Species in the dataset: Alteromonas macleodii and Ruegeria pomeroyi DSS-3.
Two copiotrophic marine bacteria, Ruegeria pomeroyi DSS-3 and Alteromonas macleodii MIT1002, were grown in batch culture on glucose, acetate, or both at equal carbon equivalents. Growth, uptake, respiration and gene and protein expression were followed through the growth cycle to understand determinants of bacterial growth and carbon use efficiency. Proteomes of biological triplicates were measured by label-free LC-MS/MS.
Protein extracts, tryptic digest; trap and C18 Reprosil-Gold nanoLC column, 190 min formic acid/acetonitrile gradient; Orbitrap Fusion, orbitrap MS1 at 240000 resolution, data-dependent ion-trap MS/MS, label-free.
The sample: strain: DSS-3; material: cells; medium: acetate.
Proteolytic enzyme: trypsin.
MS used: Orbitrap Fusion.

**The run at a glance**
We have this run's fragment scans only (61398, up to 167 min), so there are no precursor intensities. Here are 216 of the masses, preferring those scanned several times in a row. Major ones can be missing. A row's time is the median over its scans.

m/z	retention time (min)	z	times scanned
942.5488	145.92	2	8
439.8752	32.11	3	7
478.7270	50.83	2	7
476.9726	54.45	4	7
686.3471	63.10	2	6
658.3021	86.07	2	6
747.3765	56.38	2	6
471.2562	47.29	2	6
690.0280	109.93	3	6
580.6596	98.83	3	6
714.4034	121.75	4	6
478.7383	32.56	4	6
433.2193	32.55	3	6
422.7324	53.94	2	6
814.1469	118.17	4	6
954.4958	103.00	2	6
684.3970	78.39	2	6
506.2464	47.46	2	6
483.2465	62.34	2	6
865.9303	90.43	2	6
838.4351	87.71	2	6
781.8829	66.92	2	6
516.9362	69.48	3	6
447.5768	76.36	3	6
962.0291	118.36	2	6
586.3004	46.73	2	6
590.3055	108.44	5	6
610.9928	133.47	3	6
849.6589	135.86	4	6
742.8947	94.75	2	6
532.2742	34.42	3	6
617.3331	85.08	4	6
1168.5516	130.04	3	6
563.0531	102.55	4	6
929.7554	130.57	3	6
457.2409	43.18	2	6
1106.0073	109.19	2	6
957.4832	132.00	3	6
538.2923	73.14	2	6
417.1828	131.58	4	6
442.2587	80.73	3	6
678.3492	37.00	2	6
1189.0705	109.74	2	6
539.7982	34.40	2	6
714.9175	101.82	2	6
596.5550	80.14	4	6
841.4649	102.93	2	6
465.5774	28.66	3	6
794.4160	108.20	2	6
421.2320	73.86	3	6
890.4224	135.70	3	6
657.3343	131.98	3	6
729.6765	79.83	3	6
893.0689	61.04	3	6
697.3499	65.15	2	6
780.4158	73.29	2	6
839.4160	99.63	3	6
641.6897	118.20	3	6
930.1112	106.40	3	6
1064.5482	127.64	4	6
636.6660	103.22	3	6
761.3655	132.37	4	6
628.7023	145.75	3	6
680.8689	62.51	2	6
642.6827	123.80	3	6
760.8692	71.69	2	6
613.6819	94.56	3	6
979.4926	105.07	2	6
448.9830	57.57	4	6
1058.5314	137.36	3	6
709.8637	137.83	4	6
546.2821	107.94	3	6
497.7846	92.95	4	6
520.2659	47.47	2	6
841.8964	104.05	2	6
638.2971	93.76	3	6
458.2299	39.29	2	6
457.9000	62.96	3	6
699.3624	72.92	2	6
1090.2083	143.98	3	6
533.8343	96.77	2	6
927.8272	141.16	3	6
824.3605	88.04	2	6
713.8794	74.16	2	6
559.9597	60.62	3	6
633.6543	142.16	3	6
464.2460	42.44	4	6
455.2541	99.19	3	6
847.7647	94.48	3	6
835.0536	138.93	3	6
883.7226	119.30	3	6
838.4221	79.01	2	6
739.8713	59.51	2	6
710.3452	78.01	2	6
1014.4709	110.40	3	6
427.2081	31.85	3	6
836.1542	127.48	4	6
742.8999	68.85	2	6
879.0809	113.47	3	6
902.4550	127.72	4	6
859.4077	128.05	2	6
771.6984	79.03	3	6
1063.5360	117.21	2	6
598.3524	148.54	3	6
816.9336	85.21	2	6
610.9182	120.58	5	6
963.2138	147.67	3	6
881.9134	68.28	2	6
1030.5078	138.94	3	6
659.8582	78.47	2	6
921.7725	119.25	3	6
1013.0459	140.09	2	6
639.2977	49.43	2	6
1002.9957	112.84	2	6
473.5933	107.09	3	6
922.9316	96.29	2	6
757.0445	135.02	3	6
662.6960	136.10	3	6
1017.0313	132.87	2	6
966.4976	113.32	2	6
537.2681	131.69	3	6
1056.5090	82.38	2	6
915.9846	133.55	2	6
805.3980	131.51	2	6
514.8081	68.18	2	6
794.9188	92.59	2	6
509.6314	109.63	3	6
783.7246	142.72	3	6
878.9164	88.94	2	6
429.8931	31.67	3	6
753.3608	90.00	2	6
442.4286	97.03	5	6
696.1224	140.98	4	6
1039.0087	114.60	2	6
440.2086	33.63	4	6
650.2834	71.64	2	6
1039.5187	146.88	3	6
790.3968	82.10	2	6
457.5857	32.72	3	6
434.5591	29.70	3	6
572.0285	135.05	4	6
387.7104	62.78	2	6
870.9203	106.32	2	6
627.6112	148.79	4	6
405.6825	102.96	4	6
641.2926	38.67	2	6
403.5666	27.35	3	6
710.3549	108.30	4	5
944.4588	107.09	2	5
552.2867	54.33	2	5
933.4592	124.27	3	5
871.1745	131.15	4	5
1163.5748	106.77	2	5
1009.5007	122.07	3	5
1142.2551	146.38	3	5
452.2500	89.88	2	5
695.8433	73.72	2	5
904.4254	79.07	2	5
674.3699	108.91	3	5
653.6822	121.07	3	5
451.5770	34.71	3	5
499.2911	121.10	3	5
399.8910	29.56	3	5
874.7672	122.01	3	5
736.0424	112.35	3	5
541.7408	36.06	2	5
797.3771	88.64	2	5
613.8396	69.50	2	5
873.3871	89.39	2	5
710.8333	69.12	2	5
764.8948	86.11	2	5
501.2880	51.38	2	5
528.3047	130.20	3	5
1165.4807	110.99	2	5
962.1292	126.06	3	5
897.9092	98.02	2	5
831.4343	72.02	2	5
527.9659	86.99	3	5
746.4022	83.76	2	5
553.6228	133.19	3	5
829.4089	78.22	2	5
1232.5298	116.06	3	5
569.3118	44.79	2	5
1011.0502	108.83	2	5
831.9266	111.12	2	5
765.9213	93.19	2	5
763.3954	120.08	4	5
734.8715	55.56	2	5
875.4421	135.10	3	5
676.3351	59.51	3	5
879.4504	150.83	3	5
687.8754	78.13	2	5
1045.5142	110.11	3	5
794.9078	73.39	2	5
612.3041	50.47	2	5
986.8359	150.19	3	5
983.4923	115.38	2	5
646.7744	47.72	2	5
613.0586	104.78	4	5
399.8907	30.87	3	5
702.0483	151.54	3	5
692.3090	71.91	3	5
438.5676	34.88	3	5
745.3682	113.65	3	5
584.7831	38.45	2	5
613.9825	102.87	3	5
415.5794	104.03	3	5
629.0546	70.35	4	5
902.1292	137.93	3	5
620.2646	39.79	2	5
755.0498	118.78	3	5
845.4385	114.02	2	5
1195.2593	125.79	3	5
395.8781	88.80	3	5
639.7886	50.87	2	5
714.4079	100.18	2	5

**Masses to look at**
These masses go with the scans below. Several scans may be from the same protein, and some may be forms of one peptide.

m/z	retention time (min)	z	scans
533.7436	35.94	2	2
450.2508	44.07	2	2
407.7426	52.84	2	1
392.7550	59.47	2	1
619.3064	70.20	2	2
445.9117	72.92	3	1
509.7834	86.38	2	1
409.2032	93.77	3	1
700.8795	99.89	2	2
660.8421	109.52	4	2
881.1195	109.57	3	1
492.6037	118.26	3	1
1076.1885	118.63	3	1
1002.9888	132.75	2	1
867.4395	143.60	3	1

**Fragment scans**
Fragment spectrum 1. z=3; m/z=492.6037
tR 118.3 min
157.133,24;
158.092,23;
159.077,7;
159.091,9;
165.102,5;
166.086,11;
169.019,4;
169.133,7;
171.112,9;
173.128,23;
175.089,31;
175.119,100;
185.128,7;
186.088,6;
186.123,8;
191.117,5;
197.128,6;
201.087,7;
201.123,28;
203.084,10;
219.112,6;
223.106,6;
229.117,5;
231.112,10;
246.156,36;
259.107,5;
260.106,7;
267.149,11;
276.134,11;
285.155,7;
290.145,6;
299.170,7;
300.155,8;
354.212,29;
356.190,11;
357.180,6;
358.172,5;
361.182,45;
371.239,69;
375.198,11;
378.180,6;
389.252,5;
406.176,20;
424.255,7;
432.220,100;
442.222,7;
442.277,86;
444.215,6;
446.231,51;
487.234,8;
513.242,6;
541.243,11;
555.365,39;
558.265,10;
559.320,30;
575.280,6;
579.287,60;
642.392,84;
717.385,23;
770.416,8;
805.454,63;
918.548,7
Marked peaks: 175.119 -> y1 | 371.239 -> y3 | 186.123 -> y3(2+) | 442.277 -> y4 | 555.365 -> y5 | 642.392 -> y6 | 805.454 -> y7 | 203.084 -> b2 | 260.106 -> b3 | 487.234 -> b5 | 558.265 -> b6 | 158.092 -> y1-17 | 354.212 -> y3-17 | 541.243 -> b6-17 | 175.089 -> a2 | 157.133 -> internal AL-28 | 169.133 -> internal PV-28 | 171.112 -> internal GL | 173.128 -> internal SL-28 | 185.128 -> internal AL | 186.088 -> internal NA | 197.128 -> internal PV | 201.123 -> internal SL | 285.155 -> internal GLN | 299.170 -> internal LNA | 356.190 -> internal GLNA
Putative peptide: AMGLNALYSLAPVR (99%)
From: 2-octaprenyl-6-methoxyphenol hydroxylase, putative (SPO1371, Q5LTP2)

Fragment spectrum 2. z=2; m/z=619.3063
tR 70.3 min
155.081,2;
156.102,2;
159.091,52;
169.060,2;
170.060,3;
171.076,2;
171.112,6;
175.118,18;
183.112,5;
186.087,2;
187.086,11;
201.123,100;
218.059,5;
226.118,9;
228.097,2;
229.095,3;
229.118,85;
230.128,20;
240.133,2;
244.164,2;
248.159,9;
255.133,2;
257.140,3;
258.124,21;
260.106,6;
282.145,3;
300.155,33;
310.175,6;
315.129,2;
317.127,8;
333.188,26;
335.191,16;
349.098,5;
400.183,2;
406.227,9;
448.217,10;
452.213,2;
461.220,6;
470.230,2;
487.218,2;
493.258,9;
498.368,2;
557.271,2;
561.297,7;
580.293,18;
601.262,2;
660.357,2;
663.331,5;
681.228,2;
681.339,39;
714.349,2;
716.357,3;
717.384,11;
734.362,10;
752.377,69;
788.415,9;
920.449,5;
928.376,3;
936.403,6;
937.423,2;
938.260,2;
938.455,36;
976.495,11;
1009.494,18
Marked peaks: 248.159 -> y2 | 335.191 -> y3 | 406.227 -> y4 | 493.258 -> y5 | 580.293 -> y6 | 681.339 -> y7 | 752.377 -> y8 | 938.455 -> y9 | 1009.494 -> y10 | 229.118 -> b2 | 300.155 -> b3 | 557.271 -> b5 | 663.331 -> y7-18 | 734.362 -> y8-18 | 920.449 -> y9-18 | 461.220 -> y9-17(2+) | 282.145 -> b3-18 | 201.123 -> a2 | 230.128 -> internal AW-28 | 258.124 -> internal AW | 159.091 -> immonium W
Putative peptide: DLAWATSSASTK (99%)
From: Glycerol-3-phosphate dehydrogenase (glpD, Q5LVH0)

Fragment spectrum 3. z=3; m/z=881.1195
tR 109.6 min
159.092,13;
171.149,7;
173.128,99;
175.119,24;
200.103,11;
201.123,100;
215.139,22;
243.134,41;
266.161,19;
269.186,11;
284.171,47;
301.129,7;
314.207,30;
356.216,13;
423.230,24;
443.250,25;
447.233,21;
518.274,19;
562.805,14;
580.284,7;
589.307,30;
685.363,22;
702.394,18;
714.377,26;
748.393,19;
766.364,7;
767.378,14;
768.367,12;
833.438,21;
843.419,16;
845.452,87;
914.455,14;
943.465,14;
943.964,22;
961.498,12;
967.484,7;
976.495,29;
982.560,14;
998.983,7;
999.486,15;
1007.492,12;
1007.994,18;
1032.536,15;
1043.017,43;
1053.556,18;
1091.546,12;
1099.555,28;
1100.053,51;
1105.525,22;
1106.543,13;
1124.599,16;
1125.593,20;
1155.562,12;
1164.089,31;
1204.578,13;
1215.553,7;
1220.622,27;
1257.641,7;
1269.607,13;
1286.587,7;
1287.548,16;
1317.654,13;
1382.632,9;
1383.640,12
Marked peaks: 284.171 -> y2 | 447.233 -> y3 | 518.274 -> y4 | 589.307 -> y5 | 702.394 -> y6 | 833.438 -> y7 | 961.498 -> y8 | 1032.536 -> y9 | 1204.578 -> y11 | 1317.654 -> y12 | 943.465 -> y17(2+) | 1007.492 -> y18(2+) | 1043.017 -> y19(2+) | 1099.555 -> y20(2+) | 1164.089 -> y21(2+) | 1220.622 -> y22(2+) | 201.123 -> b2 | 314.207 -> b3 | 443.250 -> b4 | 982.560 -> b9 | 266.161 -> y2-18 | 685.363 -> y6-17 | 998.983 -> y18-17(2+) | 1155.562 -> y21-17(2+) | 173.128 -> a2 | 200.103 -> internal AQ | 215.139 -> internal LE-28 | 243.134 -> internal LE | 301.129 -> internal YH | 356.216 -> internal LLE | 943.964 -> y17(2+) M+1 | 999.486 -> y18-17(2+) M+1 | 1007.994 -> y18(2+) M+1 | 1100.053 -> y20(2+) M+1
Putative peptide: SLLELAQARPEDLGDAQMLAAYHK at M+1 (99%)
From: 2-octaprenyl-6-methoxyphenol hydroxylase, putative (SPO1371, Q5LTP2)

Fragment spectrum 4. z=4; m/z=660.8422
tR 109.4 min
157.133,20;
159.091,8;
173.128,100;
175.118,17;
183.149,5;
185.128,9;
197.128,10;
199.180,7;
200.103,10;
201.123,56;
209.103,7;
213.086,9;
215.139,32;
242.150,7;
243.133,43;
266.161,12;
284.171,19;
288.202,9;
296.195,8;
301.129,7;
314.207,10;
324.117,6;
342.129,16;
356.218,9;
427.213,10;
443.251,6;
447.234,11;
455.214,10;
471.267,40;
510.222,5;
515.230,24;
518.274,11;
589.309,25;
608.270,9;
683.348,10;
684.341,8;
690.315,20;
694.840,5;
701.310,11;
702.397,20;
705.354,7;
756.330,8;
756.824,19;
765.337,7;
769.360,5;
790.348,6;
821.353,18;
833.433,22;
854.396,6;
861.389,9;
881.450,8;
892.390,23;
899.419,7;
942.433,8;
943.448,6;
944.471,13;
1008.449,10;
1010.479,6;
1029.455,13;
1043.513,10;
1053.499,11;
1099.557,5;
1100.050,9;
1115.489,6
Marked peaks: 284.171 -> y2 | 447.234 -> y3 | 518.274 -> y4 | 589.309 -> y5 | 702.397 -> y6 | 833.433 -> y7 | 1099.557 -> y20(2+) | 201.123 -> b2 | 314.207 -> b3 | 443.251 -> b4 | 266.161 -> y2-18 | 944.471 -> y8-17 | 296.195 -> b3-18 | 173.128 -> a2 | 324.117 -> internal PED-18 | 342.129 -> internal PED | 356.218 -> internal LLE | 455.214 -> internal PEDL | 1100.050 -> y20(2+) M+1
Putative peptide: SLLELAQARPEDLGDAQMLAAYHK (90%)
From: 2-octaprenyl-6-methoxyphenol hydroxylase, putative (SPO1371, Q5LTP2)

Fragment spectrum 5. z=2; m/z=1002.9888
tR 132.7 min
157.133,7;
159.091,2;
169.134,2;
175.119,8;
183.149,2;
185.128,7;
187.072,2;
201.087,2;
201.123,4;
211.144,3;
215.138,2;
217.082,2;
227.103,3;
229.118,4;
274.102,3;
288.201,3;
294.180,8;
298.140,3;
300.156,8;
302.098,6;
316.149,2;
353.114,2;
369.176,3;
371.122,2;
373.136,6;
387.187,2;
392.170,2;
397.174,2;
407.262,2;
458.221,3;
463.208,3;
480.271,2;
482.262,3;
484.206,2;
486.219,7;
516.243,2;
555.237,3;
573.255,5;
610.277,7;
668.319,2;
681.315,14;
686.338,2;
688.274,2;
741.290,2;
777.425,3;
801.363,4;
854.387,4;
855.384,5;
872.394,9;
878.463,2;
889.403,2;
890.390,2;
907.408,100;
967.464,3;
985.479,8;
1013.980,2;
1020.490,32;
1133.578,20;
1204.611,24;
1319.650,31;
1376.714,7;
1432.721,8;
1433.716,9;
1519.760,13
Marked peaks: no ion series assigned
Putative peptide: no reliable match

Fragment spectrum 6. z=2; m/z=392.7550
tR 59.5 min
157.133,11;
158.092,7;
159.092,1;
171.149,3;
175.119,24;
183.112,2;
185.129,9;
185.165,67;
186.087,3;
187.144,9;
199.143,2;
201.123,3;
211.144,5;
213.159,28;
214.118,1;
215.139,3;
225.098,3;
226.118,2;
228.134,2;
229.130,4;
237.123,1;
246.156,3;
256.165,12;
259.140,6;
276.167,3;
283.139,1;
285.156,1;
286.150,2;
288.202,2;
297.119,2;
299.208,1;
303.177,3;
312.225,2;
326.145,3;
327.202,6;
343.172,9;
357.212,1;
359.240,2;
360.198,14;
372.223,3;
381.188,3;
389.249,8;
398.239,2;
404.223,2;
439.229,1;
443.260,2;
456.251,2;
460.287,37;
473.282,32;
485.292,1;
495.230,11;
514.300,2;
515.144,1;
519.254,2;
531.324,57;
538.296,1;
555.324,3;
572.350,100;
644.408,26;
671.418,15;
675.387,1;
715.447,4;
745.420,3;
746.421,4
Marked peaks: 175.119 -> y1 | 246.156 -> y2 | 360.198 -> y3 | 473.282 -> y4 | 572.350 -> y5 | 671.418 -> y6 | 213.159 -> b2 | 312.225 -> b3 | 158.092 -> y1-17 | 229.130 -> y2-17 | 343.172 -> y3-17 | 456.251 -> y4-17 | 555.324 -> y5-17 | 185.165 -> a2 | 171.149 -> internal VV-28 | 186.087 -> internal NA | 199.143 -> internal VV | 228.134 -> internal LN
Putative peptide: LVVLNAR (99%)
From: Glycerol-3-phosphate dehydrogenase (glpD, Q5LVH0)
Another precursor seems to contribute: AALAALTR, charge 2, m/z 393.74; its peaks: 256.165 -> b3 | 276.167 -> y2 | 327.202 -> b4 | 389.249 -> y3 | 398.239 -> b5 | 460.287 -> y4 | 531.324 -> y5 | 644.408 -> y6 | 715.447 -> y7

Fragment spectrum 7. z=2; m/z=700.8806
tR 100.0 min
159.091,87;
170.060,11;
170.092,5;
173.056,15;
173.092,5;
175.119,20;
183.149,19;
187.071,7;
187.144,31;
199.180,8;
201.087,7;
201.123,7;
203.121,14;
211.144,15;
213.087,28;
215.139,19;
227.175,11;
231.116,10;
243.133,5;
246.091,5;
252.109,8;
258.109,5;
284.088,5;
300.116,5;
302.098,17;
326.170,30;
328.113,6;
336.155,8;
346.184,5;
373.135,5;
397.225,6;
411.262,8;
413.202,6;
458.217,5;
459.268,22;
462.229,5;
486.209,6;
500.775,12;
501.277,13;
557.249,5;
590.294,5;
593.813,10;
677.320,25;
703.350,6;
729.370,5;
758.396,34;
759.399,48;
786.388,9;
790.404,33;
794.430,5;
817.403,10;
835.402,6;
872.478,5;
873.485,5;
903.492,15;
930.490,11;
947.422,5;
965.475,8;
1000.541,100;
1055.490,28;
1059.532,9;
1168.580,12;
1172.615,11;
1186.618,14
Marked peaks: 175.119 -> y1 | 462.229 -> y4 | 590.294 -> y5 | 677.320 -> y6 | 790.404 -> y7 | 903.492 -> y8 | 1000.541 -> y9 | 500.775 -> y9(2+) | 1186.618 -> y10 | 593.813 -> y10(2+) | 215.139 -> b2 | 187.144 -> a2 | 173.092 -> internal AE-28 | 183.149 -> internal PI-28 | 199.180 -> internal II-28 | 201.087 -> internal AE | 201.123 -> internal IS | 211.144 -> internal PI | 227.175 -> internal II | 397.225 -> internal IWP | 411.262 -> internal PIIS | 159.091 -> immonium W | 501.277 -> y9(2+) M+1
Putative peptide: TIWPIISQSAER (99%)
From: 2-octaprenyl-6-methoxyphenol hydroxylase, putative (SPO1371, Q5LTP2)
Another precursor seems to contribute: DGEAASFGGHIGYNFDLGNR, charge 3, m/z 699.65; its peaks: 173.056 -> b2 | 302.098 -> b3 | 346.184 -> y3 | 373.135 -> b4 | 459.268 -> y4 | 835.402 -> y7 | 1055.490 -> y9 | 1168.580 -> y10

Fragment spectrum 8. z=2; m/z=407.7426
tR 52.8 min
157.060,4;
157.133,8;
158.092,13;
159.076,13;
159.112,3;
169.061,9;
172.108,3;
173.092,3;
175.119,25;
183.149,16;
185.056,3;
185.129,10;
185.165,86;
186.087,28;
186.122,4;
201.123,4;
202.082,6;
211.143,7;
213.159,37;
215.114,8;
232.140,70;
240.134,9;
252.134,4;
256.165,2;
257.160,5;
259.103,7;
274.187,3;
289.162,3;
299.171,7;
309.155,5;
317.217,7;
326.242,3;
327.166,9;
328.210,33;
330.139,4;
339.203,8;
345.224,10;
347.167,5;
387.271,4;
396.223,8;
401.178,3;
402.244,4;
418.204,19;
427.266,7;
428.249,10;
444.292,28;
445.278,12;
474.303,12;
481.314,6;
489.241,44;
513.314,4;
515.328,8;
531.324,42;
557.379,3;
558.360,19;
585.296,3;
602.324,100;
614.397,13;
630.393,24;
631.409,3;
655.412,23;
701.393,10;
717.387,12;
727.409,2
Marked peaks: 175.119 -> y1 | 232.140 -> y2 | 347.167 -> y3 | 418.204 -> y4 | 489.241 -> y5 | 602.324 -> y6 | 701.393 -> y7 | 213.159 -> b2 | 326.242 -> b3 | 158.092 -> y1-17 | 215.114 -> y2-17 | 330.139 -> y3-17 | 401.178 -> y4-17 | 585.296 -> y6-17 | 185.165 -> a2 | 157.133 -> internal LA-28 | 185.129 -> internal LA | 256.165 -> internal LAA
Putative peptide: LVLAADGR (99%)
From: 2-octaprenyl-6-methoxyphenol hydroxylase, putative (SPO1371, Q5LTP2)
Another precursor seems to contribute: SAPLQGLK, charge 2, m/z 407.24; its peaks: 159.076 -> b2 | 317.217 -> y3 | 445.278 -> y4 | 558.360 -> y5 | 655.412 -> y6

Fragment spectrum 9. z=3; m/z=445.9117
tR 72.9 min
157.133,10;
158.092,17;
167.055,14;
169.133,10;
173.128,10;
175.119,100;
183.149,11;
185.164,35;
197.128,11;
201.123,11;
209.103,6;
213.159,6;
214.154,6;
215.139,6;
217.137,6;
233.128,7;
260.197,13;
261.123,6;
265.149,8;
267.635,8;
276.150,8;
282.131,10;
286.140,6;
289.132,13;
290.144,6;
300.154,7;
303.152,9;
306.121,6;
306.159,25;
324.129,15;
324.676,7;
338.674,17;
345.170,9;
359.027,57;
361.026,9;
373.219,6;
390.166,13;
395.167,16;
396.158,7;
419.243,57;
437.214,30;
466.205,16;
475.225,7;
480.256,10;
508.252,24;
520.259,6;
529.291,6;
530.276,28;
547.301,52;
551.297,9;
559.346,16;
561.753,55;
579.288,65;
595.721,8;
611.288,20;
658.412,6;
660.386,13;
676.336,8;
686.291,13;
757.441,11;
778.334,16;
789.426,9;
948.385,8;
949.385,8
Marked peaks: 175.119 -> y1 | 306.159 -> y2 | 419.243 -> y3 | 547.301 -> y4 | 660.386 -> y5 | 757.441 -> y6 | 300.154 -> b3 | 437.214 -> b4 | 508.252 -> b5 | 579.288 -> b6 | 290.144 -> b6(2+) | 676.336 -> b7 | 338.674 -> b7(2+) | 789.426 -> b8 | 158.092 -> y1-17 | 289.132 -> y2-17 | 529.291 -> y4-18 | 530.276 -> y4-17 | 157.133 -> a2 | 480.256 -> a5 | 551.297 -> a6 | 209.103 -> internal HA | 324.129 -> internal ADH | 395.167 -> internal ADHA
Putative peptide: LADHAAPLQIMR (99%)
From: 2-octaprenyl-6-methoxyphenol hydroxylase, putative (SPO1371, Q5LTP2)

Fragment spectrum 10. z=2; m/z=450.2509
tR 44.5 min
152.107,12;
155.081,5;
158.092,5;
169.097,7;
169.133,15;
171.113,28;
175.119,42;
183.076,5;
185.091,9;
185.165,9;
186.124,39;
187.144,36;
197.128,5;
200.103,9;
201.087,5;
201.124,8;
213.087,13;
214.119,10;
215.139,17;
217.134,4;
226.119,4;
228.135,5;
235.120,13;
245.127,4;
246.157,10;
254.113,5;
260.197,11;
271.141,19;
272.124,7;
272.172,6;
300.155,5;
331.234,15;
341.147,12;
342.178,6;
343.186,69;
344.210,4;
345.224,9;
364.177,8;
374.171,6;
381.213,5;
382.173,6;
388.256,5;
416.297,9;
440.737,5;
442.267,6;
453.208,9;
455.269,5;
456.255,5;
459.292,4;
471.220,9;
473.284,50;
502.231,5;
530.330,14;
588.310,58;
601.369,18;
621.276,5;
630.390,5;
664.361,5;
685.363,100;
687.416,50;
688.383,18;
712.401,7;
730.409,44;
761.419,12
Marked peaks: 175.119 -> y1 | 246.157 -> y2 | 345.224 -> y3 | 473.284 -> y4 | 588.310 -> y5 | 685.363 -> y6 | 343.186 -> y6(2+) | 215.139 -> b2 | 158.092 -> y1-17 | 456.255 -> y4-17 | 197.128 -> b2-18 | 187.144 -> a2 | 185.091 -> internal PD-28 | 213.087 -> internal PD | 228.135 -> internal QV | 341.147 -> internal PDQ
Putative peptide: LTPDQVAR (99%)
From: Glycerol-3-phosphate dehydrogenase (glpD, Q5LVH0)
Another precursor seems to contribute: AVEAAQALK, charge 2, m/z 450.76; its peaks: 171.113 -> b2 | 260.197 -> y2 | 300.155 -> b3 | 331.234 -> y3 | 459.292 -> y4 | 530.330 -> y5 | 601.369 -> y6 | 730.409 -> y7

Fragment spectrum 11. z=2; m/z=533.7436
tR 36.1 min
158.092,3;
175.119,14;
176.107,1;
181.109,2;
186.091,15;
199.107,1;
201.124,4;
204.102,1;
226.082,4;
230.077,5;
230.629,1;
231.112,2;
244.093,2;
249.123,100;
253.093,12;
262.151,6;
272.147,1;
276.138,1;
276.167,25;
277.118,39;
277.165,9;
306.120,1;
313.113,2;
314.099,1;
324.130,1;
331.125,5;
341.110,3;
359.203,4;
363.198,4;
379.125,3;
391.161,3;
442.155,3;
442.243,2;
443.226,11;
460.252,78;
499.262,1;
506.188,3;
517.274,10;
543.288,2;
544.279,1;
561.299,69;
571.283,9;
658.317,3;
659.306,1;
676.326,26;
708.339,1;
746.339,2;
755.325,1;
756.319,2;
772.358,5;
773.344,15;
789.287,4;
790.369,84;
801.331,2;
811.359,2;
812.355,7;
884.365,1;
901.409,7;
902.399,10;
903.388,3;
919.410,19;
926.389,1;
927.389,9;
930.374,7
Marked peaks: 175.119 -> y1 | 262.151 -> y2 | 363.198 -> y3 | 460.252 -> y4 | 230.629 -> y4(2+) | 561.299 -> y5 | 676.326 -> y6 | 790.369 -> y7 | 919.410 -> y8 | 277.118 -> b2 | 391.161 -> b3 | 506.188 -> b4 | 158.092 -> y1-17 | 442.243 -> y4-18 | 443.226 -> y4-17 | 543.288 -> y5-18 | 272.147 -> y5-18(2+) | 658.317 -> y6-18 | 659.306 -> y6-17 | 772.358 -> y7-18 | 773.344 -> y7-17 | 901.409 -> y8-18 | 249.123 -> a2 | 199.107 -> internal TP | 226.082 -> internal EN-18 | 230.077 -> internal ND | 244.093 -> internal EN | 313.113 -> internal NDT-18 | 331.125 -> internal NDT
Putative peptide: FENDTPTSR (99%)
From: Glycerol-3-phosphate dehydrogenase (glpD, Q5LVH0)

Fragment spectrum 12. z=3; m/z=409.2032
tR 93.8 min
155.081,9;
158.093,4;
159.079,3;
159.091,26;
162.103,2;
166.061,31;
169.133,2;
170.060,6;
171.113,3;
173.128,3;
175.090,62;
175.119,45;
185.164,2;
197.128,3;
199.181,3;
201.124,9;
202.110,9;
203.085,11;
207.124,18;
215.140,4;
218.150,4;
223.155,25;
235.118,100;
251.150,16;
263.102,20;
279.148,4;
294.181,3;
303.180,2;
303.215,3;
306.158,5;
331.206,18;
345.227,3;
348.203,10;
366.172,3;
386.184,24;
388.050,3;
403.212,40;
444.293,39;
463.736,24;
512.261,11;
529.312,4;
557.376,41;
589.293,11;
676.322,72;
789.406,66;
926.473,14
Marked peaks: 175.119 -> y1 | 306.158 -> y2 | 403.212 -> y3 | 202.110 -> y3(2+) | 589.293 -> y4 | 676.322 -> y5 | 789.406 -> y6 | 926.473 -> y7 | 463.736 -> y7(2+) | 512.261 -> y8(2+) | 203.085 -> b2 | 158.093 -> y1-17 | 386.184 -> y3-17 | 175.090 -> a2 | 173.128 -> internal IS-28 | 201.124 -> internal IS | 207.124 -> internal PH-28 | 223.155 -> internal HI-28 | 235.118 -> internal PH | 251.150 -> internal HI | 348.203 -> internal PHI | 159.091 -> immonium W
Putative peptide: AMPHISWPMR (99%)
From: Glycerol-3-phosphate dehydrogenase (glpD, Q5LVH0)

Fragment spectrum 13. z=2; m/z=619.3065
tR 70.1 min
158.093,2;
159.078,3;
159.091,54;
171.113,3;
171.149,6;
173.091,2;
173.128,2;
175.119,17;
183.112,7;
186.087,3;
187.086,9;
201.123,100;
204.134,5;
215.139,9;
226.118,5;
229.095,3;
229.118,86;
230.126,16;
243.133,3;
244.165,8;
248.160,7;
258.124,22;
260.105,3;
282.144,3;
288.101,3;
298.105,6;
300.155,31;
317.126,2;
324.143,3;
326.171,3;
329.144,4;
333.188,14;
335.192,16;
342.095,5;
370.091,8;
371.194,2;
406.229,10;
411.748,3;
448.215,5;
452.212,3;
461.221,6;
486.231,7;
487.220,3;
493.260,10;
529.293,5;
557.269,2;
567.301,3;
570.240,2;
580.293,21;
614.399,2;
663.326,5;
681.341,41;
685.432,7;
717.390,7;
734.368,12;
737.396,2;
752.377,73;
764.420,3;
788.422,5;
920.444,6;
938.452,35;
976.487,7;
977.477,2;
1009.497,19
The same precursor as scan 2 and at about the same time. Recurring here: scan 2's y3, y4, y5, y6, y7, y8, y9 and y10.
Marked peaks: 248.160 -> y2 | 335.192 -> y3 | 406.229 -> y4 | 493.260 -> y5 | 580.293 -> y6 | 681.341 -> y7 | 752.377 -> y8 | 938.452 -> y9 | 1009.497 -> y10 | 229.118 -> b2 | 300.155 -> b3 | 486.231 -> b4 | 557.269 -> b5 | 663.326 -> y7-18 | 734.368 -> y8-18 | 920.444 -> y9-18 | 461.221 -> y9-17(2+) | 282.144 -> b3-18 | 201.123 -> a2 | 159.078 -> internal SA | 173.091 -> internal AT | 258.124 -> internal AW | 159.091 -> immonium W
Putative peptide: DLAWATSSASTK (99%)
From: Glycerol-3-phosphate dehydrogenase (glpD, Q5LVH0)

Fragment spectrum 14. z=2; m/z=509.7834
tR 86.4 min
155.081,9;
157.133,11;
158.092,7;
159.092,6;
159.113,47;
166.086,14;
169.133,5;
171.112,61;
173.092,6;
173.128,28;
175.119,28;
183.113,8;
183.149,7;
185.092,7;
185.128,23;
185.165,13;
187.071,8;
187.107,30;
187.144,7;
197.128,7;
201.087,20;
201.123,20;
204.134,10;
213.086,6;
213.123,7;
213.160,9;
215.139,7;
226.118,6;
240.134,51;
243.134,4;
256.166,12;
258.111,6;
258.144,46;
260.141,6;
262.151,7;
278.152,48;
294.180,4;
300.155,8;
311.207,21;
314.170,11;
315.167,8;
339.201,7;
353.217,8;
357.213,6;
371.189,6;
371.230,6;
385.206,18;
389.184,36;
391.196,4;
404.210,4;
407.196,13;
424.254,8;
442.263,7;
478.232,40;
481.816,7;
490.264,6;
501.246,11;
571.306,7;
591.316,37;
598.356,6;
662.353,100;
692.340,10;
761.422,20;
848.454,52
Marked peaks: 278.152 -> y2 | 407.196 -> y3 | 478.232 -> y4 | 591.316 -> y5 | 662.353 -> y6 | 761.422 -> y7 | 848.454 -> y8 | 171.112 -> b2 | 258.144 -> b3 | 357.213 -> b4 | 260.141 -> y2-18 | 389.184 -> y3-18 | 240.134 -> b3-18 | 339.201 -> b4-18 | 157.133 -> internal AL-28 | 159.113 -> internal SV-28 | 173.092 -> internal AE-28 | 173.128 -> internal LS-28 | 183.113 -> internal LS-18 | 185.128 -> internal AL | 187.107 -> internal SV | 201.087 -> internal AE | 201.123 -> internal LS | 256.166 -> internal ALA | 314.170 -> internal LAE | 371.230 -> internal LSVA | 385.206 -> internal ALAE
Putative peptide: GLSVALAEMK (99%)
From: Glycerol-3-phosphate dehydrogenase (glpD, Q5LVH0)

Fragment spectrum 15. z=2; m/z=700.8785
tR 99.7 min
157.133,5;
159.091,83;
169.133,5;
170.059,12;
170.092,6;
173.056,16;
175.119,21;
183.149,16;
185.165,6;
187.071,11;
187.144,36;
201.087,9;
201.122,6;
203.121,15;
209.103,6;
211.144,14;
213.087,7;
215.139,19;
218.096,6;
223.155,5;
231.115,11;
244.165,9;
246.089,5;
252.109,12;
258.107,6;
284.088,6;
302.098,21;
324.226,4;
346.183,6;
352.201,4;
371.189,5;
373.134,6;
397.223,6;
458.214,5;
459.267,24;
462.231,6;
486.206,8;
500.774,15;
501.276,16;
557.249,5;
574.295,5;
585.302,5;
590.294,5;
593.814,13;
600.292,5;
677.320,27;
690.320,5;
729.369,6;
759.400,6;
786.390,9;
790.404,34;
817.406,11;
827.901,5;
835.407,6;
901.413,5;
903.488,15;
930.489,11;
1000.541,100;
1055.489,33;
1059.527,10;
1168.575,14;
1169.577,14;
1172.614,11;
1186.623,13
Same precursor as scan 7 and at about the same time. Shared peaks include that scan's y5, y6, y7, y8, y9, y9(2+), y10 and y10(2+).
Marked peaks: 175.119 -> y1 | 462.231 -> y4 | 590.294 -> y5 | 677.320 -> y6 | 790.404 -> y7 | 903.488 -> y8 | 1000.541 -> y9 | 500.774 -> y9(2+) | 1186.623 -> y10 | 593.814 -> y10(2+) | 215.139 -> b2 | 585.302 -> y10-17(2+) | 187.144 -> a2 | 183.149 -> internal PI-28 | 201.087 -> internal AE | 201.122 -> internal IS | 211.144 -> internal PI | 324.226 -> internal PII | 397.223 -> internal IWP | 159.091 -> immonium W | 501.276 -> y9(2+) M+1
Putative peptide: TIWPIISQSAER (99%)
From: 2-octaprenyl-6-methoxyphenol hydroxylase, putative (SPO1371, Q5LTP2)
Another precursor seems to contribute: DGEAASFGGHIGYNFDLGNR, charge 3, m/z 699.65; its peaks: 173.056 -> b2 | 302.098 -> b3 | 346.183 -> y3 | 373.134 -> b4 | 459.267 -> y4 | 574.295 -> y5 | 835.407 -> y7 | 1055.489 -> y9 | 1168.575 -> y10

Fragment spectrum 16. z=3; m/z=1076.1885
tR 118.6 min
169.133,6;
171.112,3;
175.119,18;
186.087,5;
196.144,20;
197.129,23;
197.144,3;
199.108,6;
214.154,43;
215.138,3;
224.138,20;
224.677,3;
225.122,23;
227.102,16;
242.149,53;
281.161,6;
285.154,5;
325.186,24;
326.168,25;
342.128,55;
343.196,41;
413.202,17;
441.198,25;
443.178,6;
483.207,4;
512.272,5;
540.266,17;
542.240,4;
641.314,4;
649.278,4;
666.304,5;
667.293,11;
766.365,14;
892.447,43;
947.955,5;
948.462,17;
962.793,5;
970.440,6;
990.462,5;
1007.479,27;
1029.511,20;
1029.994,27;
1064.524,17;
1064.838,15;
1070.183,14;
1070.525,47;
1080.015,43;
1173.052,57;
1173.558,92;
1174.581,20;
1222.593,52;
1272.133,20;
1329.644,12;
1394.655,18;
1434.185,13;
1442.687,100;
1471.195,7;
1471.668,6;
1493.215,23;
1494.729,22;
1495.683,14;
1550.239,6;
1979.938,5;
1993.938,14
Marked peaks: 175.119 -> y1 | 892.447 -> y10 | 1007.479 -> y11 | 1495.683 -> y15 | 947.955 -> y19(2+) | 1029.511 -> y20(2+) | 1080.015 -> y21(2+) | 1173.052 -> y22(2+) | 1222.593 -> y23(2+) | 1272.133 -> y24(2+) | 1329.644 -> y25(2+) | 1442.687 -> y27(2+) | 1493.215 -> y28(2+) | 242.149 -> b2 | 343.196 -> b3 | 990.462 -> y11-17 | 1434.185 -> y27-17(2+) | 224.138 -> b2-18 | 225.122 -> b2-17 | 325.186 -> b3-18 | 326.168 -> b3-17 | 666.304 -> b6-18 | 667.293 -> b6-17 | 766.365 -> b7-17 | 214.154 -> a2 | 1070.183 -> p-18(3+) | 1070.525 -> p-17(3+) | 171.112 -> internal TP-28 | 197.129 -> internal LT-18 | 199.108 -> internal TP | 215.138 -> internal LT | 227.102 -> internal PE | 342.128 -> internal PED | 441.198 -> internal PEDV | 443.178 -> internal TPED | 540.266 -> internal PEDVV | 1173.558 -> y22(2+) M+1
Putative peptide: QLTPEDVVWTYSGVRPLYDDGASSATAATR (90%)
From: Glycerol-3-phosphate dehydrogenase (glpD, Q5LVH0)

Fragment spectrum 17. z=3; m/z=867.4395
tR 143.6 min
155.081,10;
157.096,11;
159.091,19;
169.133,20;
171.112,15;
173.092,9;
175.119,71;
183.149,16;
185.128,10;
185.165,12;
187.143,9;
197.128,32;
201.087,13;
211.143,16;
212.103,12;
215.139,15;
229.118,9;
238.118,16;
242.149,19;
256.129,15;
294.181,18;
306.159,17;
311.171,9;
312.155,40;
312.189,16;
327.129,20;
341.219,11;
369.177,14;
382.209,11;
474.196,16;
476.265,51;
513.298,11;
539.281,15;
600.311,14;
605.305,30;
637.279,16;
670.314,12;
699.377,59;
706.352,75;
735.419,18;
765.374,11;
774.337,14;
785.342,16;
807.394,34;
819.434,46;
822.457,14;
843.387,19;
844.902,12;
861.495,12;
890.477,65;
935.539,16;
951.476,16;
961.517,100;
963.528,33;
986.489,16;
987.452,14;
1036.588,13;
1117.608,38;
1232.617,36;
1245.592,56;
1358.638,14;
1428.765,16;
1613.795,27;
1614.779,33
Marked peaks: 175.119 -> y1 | 306.159 -> y2 | 476.265 -> y4 | 605.305 -> y5 | 706.352 -> y6 | 819.434 -> y7 | 890.477 -> y8 | 961.517 -> y9 | 1117.608 -> y11 | 1232.617 -> y12 | 1428.765 -> y14 | 951.476 -> y19(2+) | 699.377 -> b7 | 155.081 -> internal PG | 157.096 -> internal GV | 169.133 -> internal PV-28 | 173.092 -> internal TA | 183.149 -> internal LP-28 | 185.128 -> internal AL | 187.143 -> internal LT-28 | 197.128 -> internal PV | 211.143 -> internal LP | 212.103 -> internal PGG | 215.139 -> internal LT | 312.155 -> internal PVD | 327.129 -> internal PGGD | 341.219 -> internal GVAL | 369.177 -> internal PVDG | 474.196 -> internal PGGDF | 539.281 -> internal PVDGVA | 159.091 -> immonium W
Putative peptide: WTAGVALPGGDFPVDGVAALTEGLMR (90%)
From: Glycerol-3-phosphate dehydrogenase (glpD, Q5LVH0)
Another precursor seems to contribute: AVALGAQHILLGDAEIVAAGGQENMTLSPHAAALR, charge 4, m/z 867.21; its peaks: 171.112 -> b2 | 242.149 -> b3 | 822.457 -> y8 | 861.495 -> b9 | 935.539 -> y9 | 1036.588 -> y10

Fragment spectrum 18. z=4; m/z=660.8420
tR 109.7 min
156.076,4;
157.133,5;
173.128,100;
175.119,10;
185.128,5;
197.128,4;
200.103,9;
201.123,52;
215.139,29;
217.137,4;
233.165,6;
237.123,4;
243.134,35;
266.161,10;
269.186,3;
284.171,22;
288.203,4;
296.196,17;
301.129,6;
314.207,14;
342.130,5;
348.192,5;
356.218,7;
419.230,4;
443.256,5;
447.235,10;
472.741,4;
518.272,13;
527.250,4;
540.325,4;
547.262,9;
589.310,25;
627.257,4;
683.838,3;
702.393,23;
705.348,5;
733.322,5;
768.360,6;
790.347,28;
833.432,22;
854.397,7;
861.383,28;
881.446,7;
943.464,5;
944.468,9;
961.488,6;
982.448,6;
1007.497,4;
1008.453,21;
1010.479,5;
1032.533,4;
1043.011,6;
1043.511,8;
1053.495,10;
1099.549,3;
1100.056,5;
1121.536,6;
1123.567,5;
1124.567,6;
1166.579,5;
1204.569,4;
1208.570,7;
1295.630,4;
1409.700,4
Same precursor as scan 4 and at about the same time. Recurring here: that scan's b3, y2, y3, y4, y5, y6, y7 and y20(2+).
Marked peaks: 284.171 -> y2 | 447.235 -> y3 | 518.272 -> y4 | 589.310 -> y5 | 702.393 -> y6 | 833.432 -> y7 | 961.488 -> y8 | 1032.533 -> y9 | 1204.569 -> y11 | 943.464 -> y17(2+) | 1007.497 -> y18(2+) | 1043.011 -> y19(2+) | 1099.549 -> y20(2+) | 201.123 -> b2 | 314.207 -> b3 | 266.161 -> y2-18 | 944.468 -> y8-17 | 472.741 -> y8-17(2+) | 296.196 -> b3-18 | 173.128 -> a2 | 157.133 -> internal LA-28 | 185.128 -> internal LA | 200.103 -> internal AQ | 215.139 -> internal LE-28 | 243.134 -> internal LE | 301.129 -> internal YH | 342.130 -> internal PED | 356.218 -> internal LLE | 419.230 -> internal LAAY | 627.257 -> internal PEDLGD | 1043.511 -> y19(2+) M+1 | 1100.056 -> y20(2+) M+1
Putative peptide: SLLELAQARPEDLGDAQMLAAYHK (99%)
From: 2-octaprenyl-6-methoxyphenol hydroxylase, putative (SPO1371, Q5LTP2)

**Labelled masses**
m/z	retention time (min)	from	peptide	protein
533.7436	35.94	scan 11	FENDTPTSR	glpD
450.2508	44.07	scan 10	LTPDQVAR	glpD
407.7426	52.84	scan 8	LVLAADGR	2-octaprenyl-6-methoxyphenol hydroxylase, putative (Q5LTP2)
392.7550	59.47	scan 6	LVVLNAR	glpD
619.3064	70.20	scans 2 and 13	DLAWATSSASTK	glpD
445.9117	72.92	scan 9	LADHAAPLQIMR	2-octaprenyl-6-methoxyphenol hydroxylase, putative (Q5LTP2)
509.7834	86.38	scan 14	GLSVALAEMK	glpD
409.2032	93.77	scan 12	AMPHISWPMR	glpD
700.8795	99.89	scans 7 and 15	TIWPIISQSAER	2-octaprenyl-6-methoxyphenol hydroxylase, putative (Q5LTP2)
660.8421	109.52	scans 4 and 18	SLLELAQARPEDLGDAQMLAAYHK	2-octaprenyl-6-methoxyphenol hydroxylase, putative (Q5LTP2)
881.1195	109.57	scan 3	SLLELAQARPEDLGDAQMLAAYHK at M+1	2-octaprenyl-6-methoxyphenol hydroxylase, putative (Q5LTP2)
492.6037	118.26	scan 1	AMGLNALYSLAPVR	2-octaprenyl-6-methoxyphenol hydroxylase, putative (Q5LTP2)
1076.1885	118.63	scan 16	QLTPEDVVWTYSGVRPLYDDGASSATAATR	glpD
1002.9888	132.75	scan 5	unknown	-
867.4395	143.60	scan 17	WTAGVALPGGDFPVDGVAALTEGLMR	glpD

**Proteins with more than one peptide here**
- Scans 1, 3, 4, 7, 8, 9, 15 and 18: 5 peptides of 2-octaprenyl-6-methoxyphenol hydroxylase, putative (SPO1371, Q5LTP2). These scans cover residues 71-82, 164-171, 275-286, 319-342 and 374-387 of its 398 residues.
- Scans 2, 6, 10, 11, 12, 13, 14, 16 and 17: 8 peptides of Glycerol-3-phosphate dehydrogenase (glpD, Q5LVH0). These scans cover residues 31-52, 82-91, 102-110, 181-187, 333-362, 409-434 and 507-514 of its 523 residues.